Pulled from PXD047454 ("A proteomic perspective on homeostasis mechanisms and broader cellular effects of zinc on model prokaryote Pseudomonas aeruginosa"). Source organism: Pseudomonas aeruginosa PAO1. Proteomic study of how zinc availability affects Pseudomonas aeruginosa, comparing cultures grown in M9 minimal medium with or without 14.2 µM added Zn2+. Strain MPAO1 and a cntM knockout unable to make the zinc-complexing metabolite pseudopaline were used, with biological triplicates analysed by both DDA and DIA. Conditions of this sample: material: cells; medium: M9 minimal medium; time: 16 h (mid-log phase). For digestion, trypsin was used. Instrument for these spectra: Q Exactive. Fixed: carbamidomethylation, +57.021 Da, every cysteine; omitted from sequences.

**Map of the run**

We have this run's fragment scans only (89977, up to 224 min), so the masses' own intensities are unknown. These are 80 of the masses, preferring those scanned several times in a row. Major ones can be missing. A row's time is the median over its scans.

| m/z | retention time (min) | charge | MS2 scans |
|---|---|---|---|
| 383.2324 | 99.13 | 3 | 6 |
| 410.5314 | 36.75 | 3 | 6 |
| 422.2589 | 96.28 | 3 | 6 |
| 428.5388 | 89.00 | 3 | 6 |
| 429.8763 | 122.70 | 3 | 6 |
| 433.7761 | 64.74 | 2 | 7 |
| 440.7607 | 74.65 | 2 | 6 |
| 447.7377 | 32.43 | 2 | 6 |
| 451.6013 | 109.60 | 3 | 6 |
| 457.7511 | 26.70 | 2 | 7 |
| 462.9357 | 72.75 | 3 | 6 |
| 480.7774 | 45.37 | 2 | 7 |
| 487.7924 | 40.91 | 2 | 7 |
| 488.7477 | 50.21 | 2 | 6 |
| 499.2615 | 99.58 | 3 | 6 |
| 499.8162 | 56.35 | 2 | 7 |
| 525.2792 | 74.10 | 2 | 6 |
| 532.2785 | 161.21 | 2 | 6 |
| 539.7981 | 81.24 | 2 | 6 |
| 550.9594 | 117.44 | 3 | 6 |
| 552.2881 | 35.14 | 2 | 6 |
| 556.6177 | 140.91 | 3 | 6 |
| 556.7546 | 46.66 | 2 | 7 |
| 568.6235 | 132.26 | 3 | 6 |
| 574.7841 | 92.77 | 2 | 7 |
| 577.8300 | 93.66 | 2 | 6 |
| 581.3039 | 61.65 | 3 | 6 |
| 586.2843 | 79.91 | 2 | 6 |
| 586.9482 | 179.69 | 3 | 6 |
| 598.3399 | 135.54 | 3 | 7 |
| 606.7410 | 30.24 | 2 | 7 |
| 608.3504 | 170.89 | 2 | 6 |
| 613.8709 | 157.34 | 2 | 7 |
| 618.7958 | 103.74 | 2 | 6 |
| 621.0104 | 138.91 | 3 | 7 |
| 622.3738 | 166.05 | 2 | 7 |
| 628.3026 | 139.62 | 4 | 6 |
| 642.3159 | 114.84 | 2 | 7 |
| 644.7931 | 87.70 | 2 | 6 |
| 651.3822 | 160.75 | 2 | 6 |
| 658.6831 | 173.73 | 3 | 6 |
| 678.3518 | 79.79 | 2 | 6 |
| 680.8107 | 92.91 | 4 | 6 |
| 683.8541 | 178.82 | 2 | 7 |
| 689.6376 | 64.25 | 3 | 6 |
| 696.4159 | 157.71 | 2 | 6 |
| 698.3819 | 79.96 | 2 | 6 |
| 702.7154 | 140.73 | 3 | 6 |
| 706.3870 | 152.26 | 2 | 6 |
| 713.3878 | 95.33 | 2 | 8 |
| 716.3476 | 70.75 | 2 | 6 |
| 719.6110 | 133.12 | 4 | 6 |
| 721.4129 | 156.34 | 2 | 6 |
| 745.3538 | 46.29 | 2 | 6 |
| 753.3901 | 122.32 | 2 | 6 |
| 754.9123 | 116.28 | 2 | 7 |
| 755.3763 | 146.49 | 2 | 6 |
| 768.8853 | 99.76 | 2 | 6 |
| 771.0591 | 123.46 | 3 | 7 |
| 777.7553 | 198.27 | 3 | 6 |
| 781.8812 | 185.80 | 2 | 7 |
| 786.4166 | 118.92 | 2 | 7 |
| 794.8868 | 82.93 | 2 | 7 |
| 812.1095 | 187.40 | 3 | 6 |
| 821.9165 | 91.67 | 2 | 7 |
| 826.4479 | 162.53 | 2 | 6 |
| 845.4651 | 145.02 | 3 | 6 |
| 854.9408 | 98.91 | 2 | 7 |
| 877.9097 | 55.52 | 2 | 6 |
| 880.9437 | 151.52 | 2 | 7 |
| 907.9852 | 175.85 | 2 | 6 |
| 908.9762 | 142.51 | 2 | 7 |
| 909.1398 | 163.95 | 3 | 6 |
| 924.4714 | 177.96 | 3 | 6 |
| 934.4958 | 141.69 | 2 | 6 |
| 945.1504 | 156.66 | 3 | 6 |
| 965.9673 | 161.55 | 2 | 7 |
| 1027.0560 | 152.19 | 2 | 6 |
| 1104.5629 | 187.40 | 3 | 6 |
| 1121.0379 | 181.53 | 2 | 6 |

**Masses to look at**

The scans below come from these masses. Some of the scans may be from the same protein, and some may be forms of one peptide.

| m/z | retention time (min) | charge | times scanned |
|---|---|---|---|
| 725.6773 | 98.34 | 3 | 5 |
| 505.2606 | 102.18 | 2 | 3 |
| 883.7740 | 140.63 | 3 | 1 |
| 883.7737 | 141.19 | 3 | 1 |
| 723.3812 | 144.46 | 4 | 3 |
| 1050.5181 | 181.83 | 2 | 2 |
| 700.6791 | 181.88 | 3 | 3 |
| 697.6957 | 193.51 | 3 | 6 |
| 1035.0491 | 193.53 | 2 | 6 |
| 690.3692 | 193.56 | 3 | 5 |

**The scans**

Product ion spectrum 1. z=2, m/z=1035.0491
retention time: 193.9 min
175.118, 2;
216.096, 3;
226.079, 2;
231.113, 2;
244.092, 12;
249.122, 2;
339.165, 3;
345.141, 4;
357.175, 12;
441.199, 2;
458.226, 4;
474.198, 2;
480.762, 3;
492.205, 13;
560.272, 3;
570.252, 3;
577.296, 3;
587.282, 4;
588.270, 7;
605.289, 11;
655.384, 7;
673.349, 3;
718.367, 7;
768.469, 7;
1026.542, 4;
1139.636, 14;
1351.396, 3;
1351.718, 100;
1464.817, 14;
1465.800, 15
Plausible peptides: {"FTNELIPDLEELGPLVNR": "confident, 99%"}
Fragment ions: 175.118 (y1), 216.096 (int(TN)), 226.079 (int(NE-H2O)), 231.113 (b2-H2O), 244.092 (int(NE)), 249.122 (b2), 339.165 (int(NEL-H2O)), 345.141 (int(TNE)), 357.175 (int(NEL)), 474.198 (b4-H2O), 492.205 (b4), 577.296 (a5), 587.282 (b5-H2O), 588.270 (b5-NH3), 605.289 (b5), 655.384 (y6), 718.367 (b6), 768.469 (y7), 1026.542 (y9), 1139.636 (y10), 1351.718 (y12)

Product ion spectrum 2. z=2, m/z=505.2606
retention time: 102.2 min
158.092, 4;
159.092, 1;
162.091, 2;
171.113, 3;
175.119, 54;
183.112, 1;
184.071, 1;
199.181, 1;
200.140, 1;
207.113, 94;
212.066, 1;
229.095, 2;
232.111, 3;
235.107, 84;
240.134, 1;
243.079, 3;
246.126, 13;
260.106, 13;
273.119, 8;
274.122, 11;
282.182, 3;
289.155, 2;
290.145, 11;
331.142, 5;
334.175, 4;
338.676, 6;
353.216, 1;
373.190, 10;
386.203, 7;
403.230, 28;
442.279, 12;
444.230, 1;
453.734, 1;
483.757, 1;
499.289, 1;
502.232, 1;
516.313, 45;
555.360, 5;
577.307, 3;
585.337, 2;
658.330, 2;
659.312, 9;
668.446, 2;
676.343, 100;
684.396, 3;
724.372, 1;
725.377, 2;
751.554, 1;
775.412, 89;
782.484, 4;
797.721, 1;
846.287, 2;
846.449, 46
Plausible peptides: {"YAVCLLDR": "confident, 99%"}
Fragment ions: 158.092 (y1-NH3), 171.113 (int(AV)), 175.119 (y1), 207.113 (a2), 232.111 (int(VC-CO)), 235.107 (b2), 246.126 (int(CL-CO)), 260.106 (int(VC)), 273.119 (y2-NH3), 274.122 (int(CL)), 290.145 (y2), 331.142 (int(AVC)), 334.175 (b3), 338.676 (y5^2), 373.190 (int(VCL)), 386.203 (y3-NH3), 403.230 (y3), 444.230 (int(AVCL)), 499.289 (y4-NH3), 502.232 (int(CLLD)), 516.313 (y4), 658.330 (y5-H2O), 659.312 (y5-NH3), 676.343 (y5), 775.412 (y6), 846.449 (y7)

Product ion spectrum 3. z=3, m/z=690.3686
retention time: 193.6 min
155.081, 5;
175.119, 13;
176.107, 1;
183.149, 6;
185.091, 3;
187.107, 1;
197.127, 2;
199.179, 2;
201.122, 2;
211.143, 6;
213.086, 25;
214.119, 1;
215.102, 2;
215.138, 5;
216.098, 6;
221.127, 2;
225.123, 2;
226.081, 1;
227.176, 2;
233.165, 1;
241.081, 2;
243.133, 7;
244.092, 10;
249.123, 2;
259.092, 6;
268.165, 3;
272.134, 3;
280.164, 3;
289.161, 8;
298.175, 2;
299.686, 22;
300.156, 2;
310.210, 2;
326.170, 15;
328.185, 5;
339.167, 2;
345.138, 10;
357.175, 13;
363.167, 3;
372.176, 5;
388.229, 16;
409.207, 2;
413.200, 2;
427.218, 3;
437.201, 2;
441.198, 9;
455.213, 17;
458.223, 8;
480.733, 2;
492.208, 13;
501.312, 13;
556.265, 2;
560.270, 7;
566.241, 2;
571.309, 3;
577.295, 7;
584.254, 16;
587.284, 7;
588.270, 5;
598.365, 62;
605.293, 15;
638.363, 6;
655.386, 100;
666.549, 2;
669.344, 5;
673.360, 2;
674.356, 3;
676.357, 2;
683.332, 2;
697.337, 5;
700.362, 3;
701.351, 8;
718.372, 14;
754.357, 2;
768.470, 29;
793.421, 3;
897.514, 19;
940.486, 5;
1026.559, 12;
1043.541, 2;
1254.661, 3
The same neutral mass as scan 1, at another charge and at about the same time. The peaks in common include scan 1's b2, b4, b5, b6, y1, y6, y7 and y9.
Plausible peptides: {"FTNELIPDLEELGPLVNR": "confident, 99%"}
Fragment ions: 155.081 (int(GP)), 175.119 (y1), 183.149 (int(IP-CO)), 185.091 (int(PD-CO)), 199.179 (int(LI-CO)), 211.143 (int(IP)), 213.086 (int(PD)), 214.119 (int(VN)), 215.138 (int(EL-CO)), 216.098 (int(TN)), 221.127 (a2), 225.123 (int(EL-H2O)), 226.081 (int(NE-H2O)), 227.176 (int(LI)), 241.081 (int(EE-H2O)), 243.133 (int(EL)), 244.092 (int(NE)), 249.123 (b2), 259.092 (int(EE)), 268.165 (int(LGP)), 272.134 (y2-NH3), 289.161 (y2), 299.686 (y5^2), 300.156 (int(ELG)), 310.210 (int(PLV)), 326.170 (int(IPD)), 339.167 (int(NEL-H2O)), 345.138 (int(TNE)), 357.175 (int(NEL)), 363.167 (b3), 372.176 (int(LEE)), 388.229 (y3), 455.213 (int(PDLE)), 458.223 (int(TNEL)), 492.208 (b4), 501.312 (y4), 577.295 (a5), 584.254 (int(PDLEE)), 587.284 (b5-H2O), 588.270 (b5-NH3), 598.365 (y5), 605.293 (b5), 638.363 (y6-NH3), 655.386 (y6), 676.357 (y12^2), 697.337 (int(PDLEEL)), 700.362 (b6-H2O), 701.351 (b6-NH3), 718.372 (b6), 768.470 (y7), 897.514 (y8), 1026.559 (y9), 1043.541 (b9), 1254.661 (y11)

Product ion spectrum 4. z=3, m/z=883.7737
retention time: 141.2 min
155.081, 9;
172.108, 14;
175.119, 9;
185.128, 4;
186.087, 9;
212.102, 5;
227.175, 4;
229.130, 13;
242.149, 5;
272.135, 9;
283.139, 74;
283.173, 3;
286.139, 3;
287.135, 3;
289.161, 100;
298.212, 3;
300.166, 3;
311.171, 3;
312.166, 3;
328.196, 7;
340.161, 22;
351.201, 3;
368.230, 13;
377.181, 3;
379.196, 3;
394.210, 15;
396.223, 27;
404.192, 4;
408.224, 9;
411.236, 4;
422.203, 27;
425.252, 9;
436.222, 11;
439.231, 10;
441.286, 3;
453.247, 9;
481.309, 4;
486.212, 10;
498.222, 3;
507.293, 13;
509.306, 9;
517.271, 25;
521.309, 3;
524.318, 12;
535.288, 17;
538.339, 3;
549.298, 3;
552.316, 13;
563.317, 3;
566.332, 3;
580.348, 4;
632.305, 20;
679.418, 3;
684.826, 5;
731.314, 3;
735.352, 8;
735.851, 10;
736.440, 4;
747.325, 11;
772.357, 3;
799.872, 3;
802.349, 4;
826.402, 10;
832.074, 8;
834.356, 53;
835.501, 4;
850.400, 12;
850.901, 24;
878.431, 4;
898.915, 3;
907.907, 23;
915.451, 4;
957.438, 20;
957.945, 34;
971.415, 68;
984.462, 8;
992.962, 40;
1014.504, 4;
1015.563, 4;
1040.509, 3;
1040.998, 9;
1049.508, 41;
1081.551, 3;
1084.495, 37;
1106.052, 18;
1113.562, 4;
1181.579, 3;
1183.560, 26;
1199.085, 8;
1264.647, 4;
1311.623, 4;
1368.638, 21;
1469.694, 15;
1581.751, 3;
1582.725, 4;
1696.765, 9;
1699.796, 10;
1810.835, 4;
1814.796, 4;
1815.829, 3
Plausible peptides: {"VGPGQILAVDTETGQVLHSDDIDNR": "confident, 99%"}
Fragment ions: 155.081 (int(GP)), 175.119 (y1), 185.128 (int(LA)), 186.087 (int(GQ)), 212.102 (int(GPG)), 227.175 (int(IL)), 242.149 (int(QI)), 272.135 (y2-NH3), 283.139 (int(PGQ)), 286.139 (int(AVD)), 287.135 (int(TGQ)), 289.161 (y2), 298.212 (int(ILA)), 311.171 (b4), 340.161 (int(GPGQ)), 396.223 (int(PGQI)), 404.192 (y3), 411.236 (a5), 422.203 (b5-NH3), 439.231 (b5), 486.212 (y8^2), 509.306 (int(PGQIL)), 517.271 (y4), 524.318 (a6), 535.288 (b6-NH3), 552.316 (b6), 580.348 (int(PGQILA)), 632.305 (y5), 684.826 (y12^2), 735.352 (y13^2), 735.851 (y13^2 M+1), 736.440 (b8), 747.325 (y6), 799.872 (y14^2), 834.356 (y7), 835.501 (b9), 850.400 (y15^2), 898.915 (y16-H2O^2), 907.907 (y16^2), 957.438 (y17^2), 957.945 (y17^2 M+1), 971.415 (y8), 984.462 (y18-NH3^2), 992.962 (y18^2), 1040.509 (y19-H2O^2), 1040.998 (y19-NH3^2), 1049.508 (y19^2), 1084.495 (y9), 1106.052 (y20^2), 1183.560 (y10), 1264.647 (b13-NH3), 1311.623 (y11), 1368.638 (y12), 1469.694 (y13), 1699.796 (y15), 1814.796 (y16)

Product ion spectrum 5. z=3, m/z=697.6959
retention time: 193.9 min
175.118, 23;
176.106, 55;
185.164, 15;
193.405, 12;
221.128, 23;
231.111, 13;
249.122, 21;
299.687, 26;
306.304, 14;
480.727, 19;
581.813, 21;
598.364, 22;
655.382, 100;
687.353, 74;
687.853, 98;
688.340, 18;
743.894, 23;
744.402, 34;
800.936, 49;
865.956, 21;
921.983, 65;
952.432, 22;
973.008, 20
Plausible peptides: {"FTNELIPDLEELGPLVNR and a sodium ion in place of a proton (+21.982 Da), position not fixed by the fragments": "tentative, 40%"}
Fragment ions: 175.118 (y1), 221.128 (a2), 231.111 (b2-H2O), 249.122 (b2), 299.687 (y5^2), 598.364 (y5), 655.382 (y6), 687.353 (y12^2), 687.853 (y12^2 M+1), 743.894 (y13^2), 744.402 (y13^2 M+1), 921.983 (y16^2), 952.432 (b8)

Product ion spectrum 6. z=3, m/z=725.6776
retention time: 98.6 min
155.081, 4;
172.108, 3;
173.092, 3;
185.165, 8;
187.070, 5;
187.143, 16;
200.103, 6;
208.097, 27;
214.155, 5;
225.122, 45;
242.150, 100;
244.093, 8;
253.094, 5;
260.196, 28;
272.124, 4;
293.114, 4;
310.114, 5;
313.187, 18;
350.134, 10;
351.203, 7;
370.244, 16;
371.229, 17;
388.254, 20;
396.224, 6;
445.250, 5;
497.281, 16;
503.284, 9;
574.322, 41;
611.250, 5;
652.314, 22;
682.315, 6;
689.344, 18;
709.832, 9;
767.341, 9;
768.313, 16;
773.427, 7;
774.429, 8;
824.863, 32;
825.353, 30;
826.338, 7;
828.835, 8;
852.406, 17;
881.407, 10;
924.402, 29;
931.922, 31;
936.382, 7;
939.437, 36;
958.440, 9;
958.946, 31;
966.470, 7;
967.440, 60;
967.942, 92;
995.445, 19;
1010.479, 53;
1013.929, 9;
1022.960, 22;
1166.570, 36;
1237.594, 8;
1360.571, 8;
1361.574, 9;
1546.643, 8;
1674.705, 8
Plausible peptides: {"IQATLDDDHGVASYDADQLK": "confident, 99%"}
Fragment ions: 155.081 (int(AT-H2O)), 172.108 (int(QA-CO)), 173.092 (int(AT)), 187.070 (int(DA)), 200.103 (int(QA)), 214.155 (a2), 225.122 (b2-NH3), 242.150 (b2), 244.093 (int(DQ)), 253.094 (int(DH)), 260.196 (y2), 310.114 (int(DHG)), 313.187 (b3), 350.134 (int(YDA)), 370.244 (y3-H2O), 371.229 (y3-NH3), 388.254 (y3), 396.224 (b4-H2O), 503.284 (y4), 574.322 (y5), 652.314 (y12^2), 689.344 (y6), 709.832 (y13^2), 767.341 (y14^2), 824.863 (y15^2), 852.406 (y7), 881.407 (y16^2), 931.922 (y17^2), 939.437 (y8), 958.440 (y18-H2O^2), 967.440 (y18^2), 967.942 (y18^2 M+1), 1010.479 (y9), 1022.960 (y19-NH3^2), 1166.570 (y11)

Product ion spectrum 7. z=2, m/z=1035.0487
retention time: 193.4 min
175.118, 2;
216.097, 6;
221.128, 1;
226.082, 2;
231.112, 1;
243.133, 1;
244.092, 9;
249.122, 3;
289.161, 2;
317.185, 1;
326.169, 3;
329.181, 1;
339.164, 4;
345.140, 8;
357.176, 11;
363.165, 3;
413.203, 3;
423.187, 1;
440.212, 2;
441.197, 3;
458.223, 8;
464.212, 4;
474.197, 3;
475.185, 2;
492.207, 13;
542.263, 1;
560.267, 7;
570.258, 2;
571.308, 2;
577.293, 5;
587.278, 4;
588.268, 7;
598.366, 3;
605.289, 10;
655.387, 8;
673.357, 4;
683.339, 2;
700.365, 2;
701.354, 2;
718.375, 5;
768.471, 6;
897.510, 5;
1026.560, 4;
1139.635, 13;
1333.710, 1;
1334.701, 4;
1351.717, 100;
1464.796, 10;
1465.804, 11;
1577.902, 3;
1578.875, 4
The same precursor as scan 1. Recurring here: that scan's b5, b6, y1, y6, y7, y9, y10 and y12.
Plausible peptides: {"FTNELIPDLEELGPLVNR": "confident, 99%"}
Fragment ions: 175.118 (y1), 216.097 (int(TN)), 221.128 (a2), 226.082 (int(NE-H2O)), 231.112 (b2-H2O), 243.133 (int(EL)), 244.092 (int(NE)), 249.122 (b2), 289.161 (y2), 326.169 (int(IPD)), 339.164 (int(NEL-H2O)), 345.140 (int(TNE)), 357.176 (int(NEL)), 363.165 (b3), 458.223 (int(TNEL)), 464.212 (a4), 474.197 (b4-H2O), 475.185 (b4-NH3), 492.207 (b4), 577.293 (a5), 587.278 (b5-H2O), 588.268 (b5-NH3), 598.366 (y5), 605.289 (b5), 655.387 (y6), 700.365 (b6-H2O), 701.354 (b6-NH3), 718.375 (b6), 768.471 (y7), 897.510 (y8), 1026.560 (y9), 1139.635 (y10), 1333.710 (y12-H2O), 1334.701 (y12-NH3), 1351.717 (y12), 1464.796 (y13), 1465.804 (y13 M+1)

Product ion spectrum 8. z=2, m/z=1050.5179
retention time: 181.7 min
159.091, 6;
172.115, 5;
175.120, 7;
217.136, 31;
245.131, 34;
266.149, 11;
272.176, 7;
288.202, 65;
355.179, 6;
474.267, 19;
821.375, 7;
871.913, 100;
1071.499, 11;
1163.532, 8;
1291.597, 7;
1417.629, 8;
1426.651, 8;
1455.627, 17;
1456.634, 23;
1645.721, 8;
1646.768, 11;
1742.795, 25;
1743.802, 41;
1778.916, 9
Plausible peptides: {"MIIPPAWQNVETMDADLR": "fairly confident, 90%"}
Fragment ions: 159.091 (imm. W), 175.120 (y1), 217.136 (a2), 245.131 (b2), 266.149 (int(PPA)), 288.202 (y2), 474.267 (y4), 821.375 (y7), 871.913 (y15^2), 1163.532 (y10), 1291.597 (y11), 1742.795 (y15), 1743.802 (y15 M+1)

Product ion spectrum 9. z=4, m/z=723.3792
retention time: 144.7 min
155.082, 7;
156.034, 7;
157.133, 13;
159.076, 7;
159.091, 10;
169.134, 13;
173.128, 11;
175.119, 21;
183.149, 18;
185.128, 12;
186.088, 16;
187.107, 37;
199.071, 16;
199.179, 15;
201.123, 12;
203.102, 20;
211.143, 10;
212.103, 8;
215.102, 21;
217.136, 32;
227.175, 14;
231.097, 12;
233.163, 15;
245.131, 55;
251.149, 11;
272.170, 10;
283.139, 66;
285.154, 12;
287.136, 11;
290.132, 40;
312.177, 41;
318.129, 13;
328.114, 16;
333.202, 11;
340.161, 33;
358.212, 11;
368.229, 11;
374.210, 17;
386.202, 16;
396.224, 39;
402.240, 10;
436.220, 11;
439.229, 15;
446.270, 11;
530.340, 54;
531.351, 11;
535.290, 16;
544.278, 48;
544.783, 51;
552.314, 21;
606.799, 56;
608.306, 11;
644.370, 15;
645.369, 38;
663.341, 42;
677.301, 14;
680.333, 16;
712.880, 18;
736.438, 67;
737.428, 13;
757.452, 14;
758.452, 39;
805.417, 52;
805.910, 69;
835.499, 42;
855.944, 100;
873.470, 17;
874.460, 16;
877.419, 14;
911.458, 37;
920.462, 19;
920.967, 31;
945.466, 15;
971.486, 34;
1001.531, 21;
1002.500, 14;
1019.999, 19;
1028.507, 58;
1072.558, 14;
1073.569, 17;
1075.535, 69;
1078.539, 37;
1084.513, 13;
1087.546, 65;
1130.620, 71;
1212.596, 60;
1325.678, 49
Compared with scan 4, this peptide measures about 241.19 Da heavier. Recurring here: that scan's b5, b6, b8 and b9. Shifted by that mass: scan 4's y2 to 530.340 (y4 here), y3 to 645.369 (y5 here), y4 to 758.452 (y6 here), y7 to 1075.535 (y9 here), y8 to 1212.596 (y10 here).
Plausible peptides: {"VGPGQILAVDTETGQVLHSDDIDNRLK": "confident, 99%"}
Fragment ions: 212.103 (int(GPG)), 283.139 (int(PGQ)), 285.154 (int(GQV)), 287.136 (int(TGQ)), 340.161 (int(GPGQ)), 386.202 (int(TGQV)), 396.224 (int(PGQI)), 439.229 (b5), 530.340 (y4), 535.290 (b6-NH3), 552.314 (b6), 606.799 (y10^2), 645.369 (y5), 663.341 (y11^2), 712.880 (y12^2), 736.438 (b8), 758.452 (y6), 805.417 (y14^2), 835.499 (b9), 855.944 (y15^2), 873.470 (y7), 911.458 (y16-H2O^2), 920.462 (y16^2), 920.967 (y16^2 M+1), 971.486 (y8-NH3), 1019.999 (y18-NH3^2), 1028.507 (y18^2), 1075.535 (y9), 1212.596 (y10), 1325.678 (y11)

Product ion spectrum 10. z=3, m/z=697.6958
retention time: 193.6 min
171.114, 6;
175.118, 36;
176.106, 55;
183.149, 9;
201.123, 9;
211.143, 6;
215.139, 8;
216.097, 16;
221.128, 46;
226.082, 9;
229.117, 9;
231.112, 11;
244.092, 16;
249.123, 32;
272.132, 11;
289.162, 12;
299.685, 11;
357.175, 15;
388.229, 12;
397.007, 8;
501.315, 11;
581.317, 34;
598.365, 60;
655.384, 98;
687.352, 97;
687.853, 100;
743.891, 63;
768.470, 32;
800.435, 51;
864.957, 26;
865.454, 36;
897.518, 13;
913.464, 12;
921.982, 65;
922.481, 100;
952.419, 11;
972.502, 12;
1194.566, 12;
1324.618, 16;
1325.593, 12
Compared with scan 3, this peptide measures about 21.98 Da heavier. The peaks in common include that scan's y2, y3, y4, y5, y5^2, y6, y7 and y8. Shifted by that mass, divided by the ion's charge: that scan's y12^2 to 687.352.
Plausible peptides: {"FTNELIPDLEELGPLVNR, carrying a sodium ion in place of a proton (+21.982 Da) at an undetermined site": "fairly confident, 90%"}
Fragment ions: 171.114 (int(LG)), 175.118 (y1), 183.149 (int(IP-CO)), 201.123 (int(DL-CO)), 211.143 (int(IP)), 216.097 (int(TN)), 221.128 (a2), 226.082 (int(NE-H2O)), 229.117 (int(DL)), 231.112 (b2-H2O), 244.092 (int(NE)), 249.123 (b2), 272.132 (y2-NH3), 289.162 (y2), 299.685 (y5^2), 357.175 (int(NEL)), 388.229 (y3), 501.315 (y4), 581.317 (y10^2), 598.365 (y5), 655.384 (y6), 687.352 (y12^2), 687.853 (y12^2 M+1), 743.891 (y13^2), 768.470 (y7), 800.435 (y14^2), 864.957 (y15^2), 865.454 (y15^2 M+1), 897.518 (y8), 913.464 (y16-NH3^2), 921.982 (y16^2), 922.481 (y16^2 M+1), 972.502 (y17^2), 1194.566 (b10)

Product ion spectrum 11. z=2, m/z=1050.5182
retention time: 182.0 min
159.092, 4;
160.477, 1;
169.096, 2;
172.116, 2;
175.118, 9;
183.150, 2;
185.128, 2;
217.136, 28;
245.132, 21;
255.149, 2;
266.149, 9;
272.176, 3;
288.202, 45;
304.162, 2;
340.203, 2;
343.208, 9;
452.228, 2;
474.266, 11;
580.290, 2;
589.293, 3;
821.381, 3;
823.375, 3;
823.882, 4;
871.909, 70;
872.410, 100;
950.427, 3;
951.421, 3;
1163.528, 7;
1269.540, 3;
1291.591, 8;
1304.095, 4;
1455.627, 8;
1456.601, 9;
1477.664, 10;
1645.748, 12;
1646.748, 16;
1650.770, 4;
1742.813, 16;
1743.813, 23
The same precursor as scan 8 and at about the same time. Recurring here: scan 8's y1, y2, y4, y7, y10, y11, y15 and y15^2.
Plausible peptides: {"MIIPPAWQNVETMDADLR": "confident, 99%"}
Fragment ions: 159.092 (imm. W), 169.096 (int(PA)), 175.118 (y1), 217.136 (a2), 245.132 (b2), 266.149 (int(PPA)), 288.202 (y2), 340.203 (b3-H2O), 452.228 (int(PPAW)), 474.266 (y4), 580.290 (int(PPAWQ)), 589.293 (y5), 821.381 (y7), 823.375 (y14^2), 823.882 (y14^2 M+1), 871.909 (y15^2), 872.410 (y15^2 M+1), 950.427 (y8), 1163.528 (y10), 1291.591 (y11), 1477.664 (y12), 1645.748 (y14), 1646.748 (y14 M+1), 1742.813 (y15), 1743.813 (y15 M+1)

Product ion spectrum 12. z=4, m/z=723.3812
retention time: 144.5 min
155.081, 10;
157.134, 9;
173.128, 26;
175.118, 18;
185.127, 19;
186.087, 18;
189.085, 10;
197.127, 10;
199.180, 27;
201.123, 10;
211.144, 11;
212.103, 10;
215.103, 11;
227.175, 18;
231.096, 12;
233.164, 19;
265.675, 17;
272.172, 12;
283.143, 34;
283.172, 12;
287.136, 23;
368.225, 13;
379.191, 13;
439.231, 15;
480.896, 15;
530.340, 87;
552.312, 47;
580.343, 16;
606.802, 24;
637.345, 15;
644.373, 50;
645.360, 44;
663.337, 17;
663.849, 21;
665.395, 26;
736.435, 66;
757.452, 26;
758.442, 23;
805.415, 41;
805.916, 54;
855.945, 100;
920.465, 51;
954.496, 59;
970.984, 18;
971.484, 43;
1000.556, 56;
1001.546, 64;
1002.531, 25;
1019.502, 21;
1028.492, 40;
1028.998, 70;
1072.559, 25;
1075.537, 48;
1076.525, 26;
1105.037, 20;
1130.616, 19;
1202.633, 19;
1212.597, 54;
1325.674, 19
Same precursor as scan 9 and at about the same time. Recurring here: that scan's y10, y10^2, y11, y11^2, y14^2, y15^2, y16^2 and y18^2.
Plausible peptides: {"VGPGQILAVDTETGQVLHSDDIDNRLK": "confident, 99%"}
Fragment ions: 155.081 (int(GP)), 157.134 (int(LA-CO)), 185.127 (int(LA)), 186.087 (int(GQ)), 199.180 (int(IL-CO)), 212.103 (int(GPG)), 215.103 (int(VD)), 227.175 (int(IL)), 231.096 (int(TE)), 265.675 (y4^2), 287.136 (int(TGQ)), 439.231 (b5), 530.340 (y4), 552.312 (b6), 580.343 (int(PGQILA)), 606.802 (y10^2), 645.360 (y5), 663.337 (y11^2), 665.395 (b7), 736.435 (b8), 758.442 (y6), 805.415 (y14^2), 805.916 (y14^2 M+1), 855.945 (y15^2), 920.465 (y16^2), 970.984 (y17^2), 971.484 (y8-NH3), 1019.502 (y18-H2O^2), 1028.492 (y18^2), 1028.998 (y18^2 M+1), 1075.537 (y9), 1105.037 (y20-NH3^2), 1212.597 (y10), 1325.674 (y11)

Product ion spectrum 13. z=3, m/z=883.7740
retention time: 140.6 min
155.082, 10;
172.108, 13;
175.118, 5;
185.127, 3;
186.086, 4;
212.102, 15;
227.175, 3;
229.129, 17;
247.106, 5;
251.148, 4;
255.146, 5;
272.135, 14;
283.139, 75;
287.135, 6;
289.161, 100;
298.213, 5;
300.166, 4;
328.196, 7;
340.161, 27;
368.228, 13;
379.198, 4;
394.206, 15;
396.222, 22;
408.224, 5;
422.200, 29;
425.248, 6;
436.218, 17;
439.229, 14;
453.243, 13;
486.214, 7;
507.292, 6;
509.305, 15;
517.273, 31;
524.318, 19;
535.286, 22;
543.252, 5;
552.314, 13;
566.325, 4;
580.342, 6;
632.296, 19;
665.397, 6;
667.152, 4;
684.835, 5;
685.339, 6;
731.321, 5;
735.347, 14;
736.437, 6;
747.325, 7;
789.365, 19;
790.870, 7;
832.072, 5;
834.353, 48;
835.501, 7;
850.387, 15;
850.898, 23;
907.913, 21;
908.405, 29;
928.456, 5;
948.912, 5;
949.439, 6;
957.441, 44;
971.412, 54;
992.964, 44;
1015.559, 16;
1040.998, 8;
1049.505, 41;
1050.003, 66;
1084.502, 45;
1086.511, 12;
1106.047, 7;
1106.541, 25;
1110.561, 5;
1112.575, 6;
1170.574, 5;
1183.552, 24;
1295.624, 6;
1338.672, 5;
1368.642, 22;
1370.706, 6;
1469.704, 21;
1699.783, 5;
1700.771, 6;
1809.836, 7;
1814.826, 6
Same precursor as scan 4. Shared peaks include scan 4's y15, y15^2, y16, y16^2, y17^2, y18^2, y19^2 and y20^2.
Plausible peptides: {"VGPGQILAVDTETGQVLHSDDIDNR": "confident, 99%"}
Fragment ions: 155.082 (int(GP)), 175.118 (y1), 185.127 (int(LA)), 186.086 (int(GQ)), 212.102 (int(GPG)), 227.175 (int(IL)), 251.148 (int(LH)), 272.135 (y2-NH3), 283.139 (int(PGQ)), 287.135 (int(TGQ)), 289.161 (y2), 298.213 (int(ILA)), 340.161 (int(GPGQ)), 396.222 (int(PGQI)), 422.200 (b5-NH3), 439.229 (b5), 486.214 (y8^2), 509.305 (int(PGQIL)), 517.273 (y4), 524.318 (a6), 535.286 (b6-NH3), 552.314 (b6), 580.342 (int(PGQILA)), 632.296 (y5), 665.397 (b7), 684.835 (y12^2), 685.339 (y12^2 M+1), 735.347 (y13^2), 736.437 (b8), 747.325 (y6), 790.870 (y14-H2O^2), 834.353 (y7), 835.501 (b9), 850.387 (y15^2), 907.913 (y16^2), 957.441 (y17^2), 971.412 (y8), 992.964 (y18^2), 1040.998 (y19-NH3^2), 1049.505 (y19^2), 1050.003 (y19^2 M+1), 1084.502 (y9), 1106.047 (y20^2), 1183.552 (y10), 1338.672 (b14), 1368.642 (y12), 1469.704 (y13), 1699.783 (y15), 1814.826 (y16)

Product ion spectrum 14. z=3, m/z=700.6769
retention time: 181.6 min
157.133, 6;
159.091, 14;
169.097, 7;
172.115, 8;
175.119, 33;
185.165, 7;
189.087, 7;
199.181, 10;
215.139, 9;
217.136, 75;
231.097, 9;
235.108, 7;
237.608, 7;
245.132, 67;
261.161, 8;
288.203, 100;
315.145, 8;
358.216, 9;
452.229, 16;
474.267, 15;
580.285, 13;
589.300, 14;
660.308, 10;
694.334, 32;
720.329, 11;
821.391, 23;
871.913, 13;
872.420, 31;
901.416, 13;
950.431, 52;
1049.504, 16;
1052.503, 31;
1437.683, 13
Same neutral mass as scan 8, in a different charge state and at about the same time. The peaks in common include scan 8's b2, y1, y2, y4 and y15^2.
Plausible peptides: {"MIIPPAWQNVETMDADLR": "confident, 99%"}
Fragment ions: 159.091 (imm. W), 169.097 (int(PA)), 175.119 (y1), 217.136 (a2), 231.097 (int(ET)), 245.132 (b2), 288.203 (y2), 315.145 (int(WQ)), 358.216 (b3), 452.229 (int(PPAW)), 474.267 (y4), 580.285 (int(PPAWQ)), 589.300 (y5), 694.334 (int(PPAWQN)), 720.329 (y6), 871.913 (y15^2), 950.431 (y8)

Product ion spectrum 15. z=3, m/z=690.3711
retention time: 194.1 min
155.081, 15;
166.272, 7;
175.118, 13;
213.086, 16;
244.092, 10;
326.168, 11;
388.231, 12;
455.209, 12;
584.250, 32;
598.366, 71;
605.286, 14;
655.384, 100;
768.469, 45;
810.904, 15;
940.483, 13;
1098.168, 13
The same precursor as scan 3. The peaks in common include that scan's b5, y1, y3, y5, y6 and y7.
Plausible peptides: {"FTNELIPDLEELGPLVNR": "fairly confident, 90%"}
Fragment ions: 155.081 (int(GP)), 175.118 (y1), 213.086 (int(PD)), 244.092 (int(NE)), 326.168 (int(IPD)), 388.231 (y3), 455.209 (int(PDLE)), 584.250 (int(PDLEE)), 598.366 (y5), 605.286 (b5), 655.384 (y6), 768.469 (y7)

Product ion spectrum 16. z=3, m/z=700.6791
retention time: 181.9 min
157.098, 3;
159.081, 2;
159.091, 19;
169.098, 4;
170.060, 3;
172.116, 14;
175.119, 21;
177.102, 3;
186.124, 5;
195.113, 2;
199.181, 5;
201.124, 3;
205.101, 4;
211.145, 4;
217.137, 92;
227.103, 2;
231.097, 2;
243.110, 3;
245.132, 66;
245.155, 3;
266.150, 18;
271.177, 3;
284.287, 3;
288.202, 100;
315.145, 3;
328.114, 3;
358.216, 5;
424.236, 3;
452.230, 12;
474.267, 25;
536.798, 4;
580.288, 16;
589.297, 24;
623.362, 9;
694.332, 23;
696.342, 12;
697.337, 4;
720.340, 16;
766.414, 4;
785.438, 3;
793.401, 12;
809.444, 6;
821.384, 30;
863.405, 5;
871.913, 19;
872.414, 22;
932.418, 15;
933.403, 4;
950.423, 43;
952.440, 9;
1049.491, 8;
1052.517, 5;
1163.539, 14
Same neutral mass as scan 8, at another charge and at about the same time. The peaks in common include scan 8's b2, y1, y2, y4, y7, y10 and y15^2.
Plausible peptides: {"MIIPPAWQNVETMDADLR": "confident, 99%"}
Fragment ions: 159.091 (imm. W), 169.098 (int(PA)), 175.119 (y1), 195.113 (int(PP)), 211.145 (int(IP)), 217.137 (a2), 231.097 (int(ET)), 243.110 (int(QN)), 245.132 (b2), 266.150 (int(PPA)), 271.177 (y2-NH3), 288.202 (y2), 315.145 (int(WQ)), 358.216 (b3), 452.230 (int(PPAW)), 474.267 (y4), 580.288 (int(PPAWQ)), 589.297 (y5), 623.362 (b6), 694.332 (int(PPAWQN)), 696.342 (int(PAWQNV)), 720.340 (y6), 809.444 (b7), 821.384 (y7), 863.405 (y15-NH3^2), 871.913 (y15^2), 872.414 (y15^2 M+1), 932.418 (y8-H2O), 933.403 (y8-NH3), 950.423 (y8), 1049.491 (y9), 1163.539 (y10)

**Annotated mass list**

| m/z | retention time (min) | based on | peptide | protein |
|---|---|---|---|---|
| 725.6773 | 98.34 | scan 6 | IQATLDDDHGVASYDADQLK | gltB |
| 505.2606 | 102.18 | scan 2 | YAVCLLDR | gltB |
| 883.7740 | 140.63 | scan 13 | VGPGQILAVDTETGQVLHSDDIDNR | gltB |
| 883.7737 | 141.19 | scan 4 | VGPGQILAVDTETGQVLHSDDIDNR | gltB |
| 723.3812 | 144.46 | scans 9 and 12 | VGPGQILAVDTETGQVLHSDDIDNRLK | gltB |
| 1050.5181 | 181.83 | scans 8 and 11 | MIIPPAWQNVETMDADLR | gltB |
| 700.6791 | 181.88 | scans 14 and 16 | MIIPPAWQNVETMDADLR | gltB |
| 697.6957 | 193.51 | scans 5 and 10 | FTNELIPDLEELGPLVNR with a sodium ion in place of a proton (+21.982 Da) (unlocalised) | gltB |
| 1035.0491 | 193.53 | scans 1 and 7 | FTNELIPDLEELGPLVNR | gltB |
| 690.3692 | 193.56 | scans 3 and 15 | FTNELIPDLEELGPLVNR | gltB |

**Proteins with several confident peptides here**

- Scans 1, 2, 3, 4, 6, 7, 8, 9, 10, 11, 12, 13, 14, 15 and 16: 6 peptides of Glutamate synthase [NADPH] large chain (gltB, Q9HUD5). These scans cover residues 261-278, 306-323, 349-356, 394-420 and 436-455 of its 1481 residues. Scan 5 may belong here too.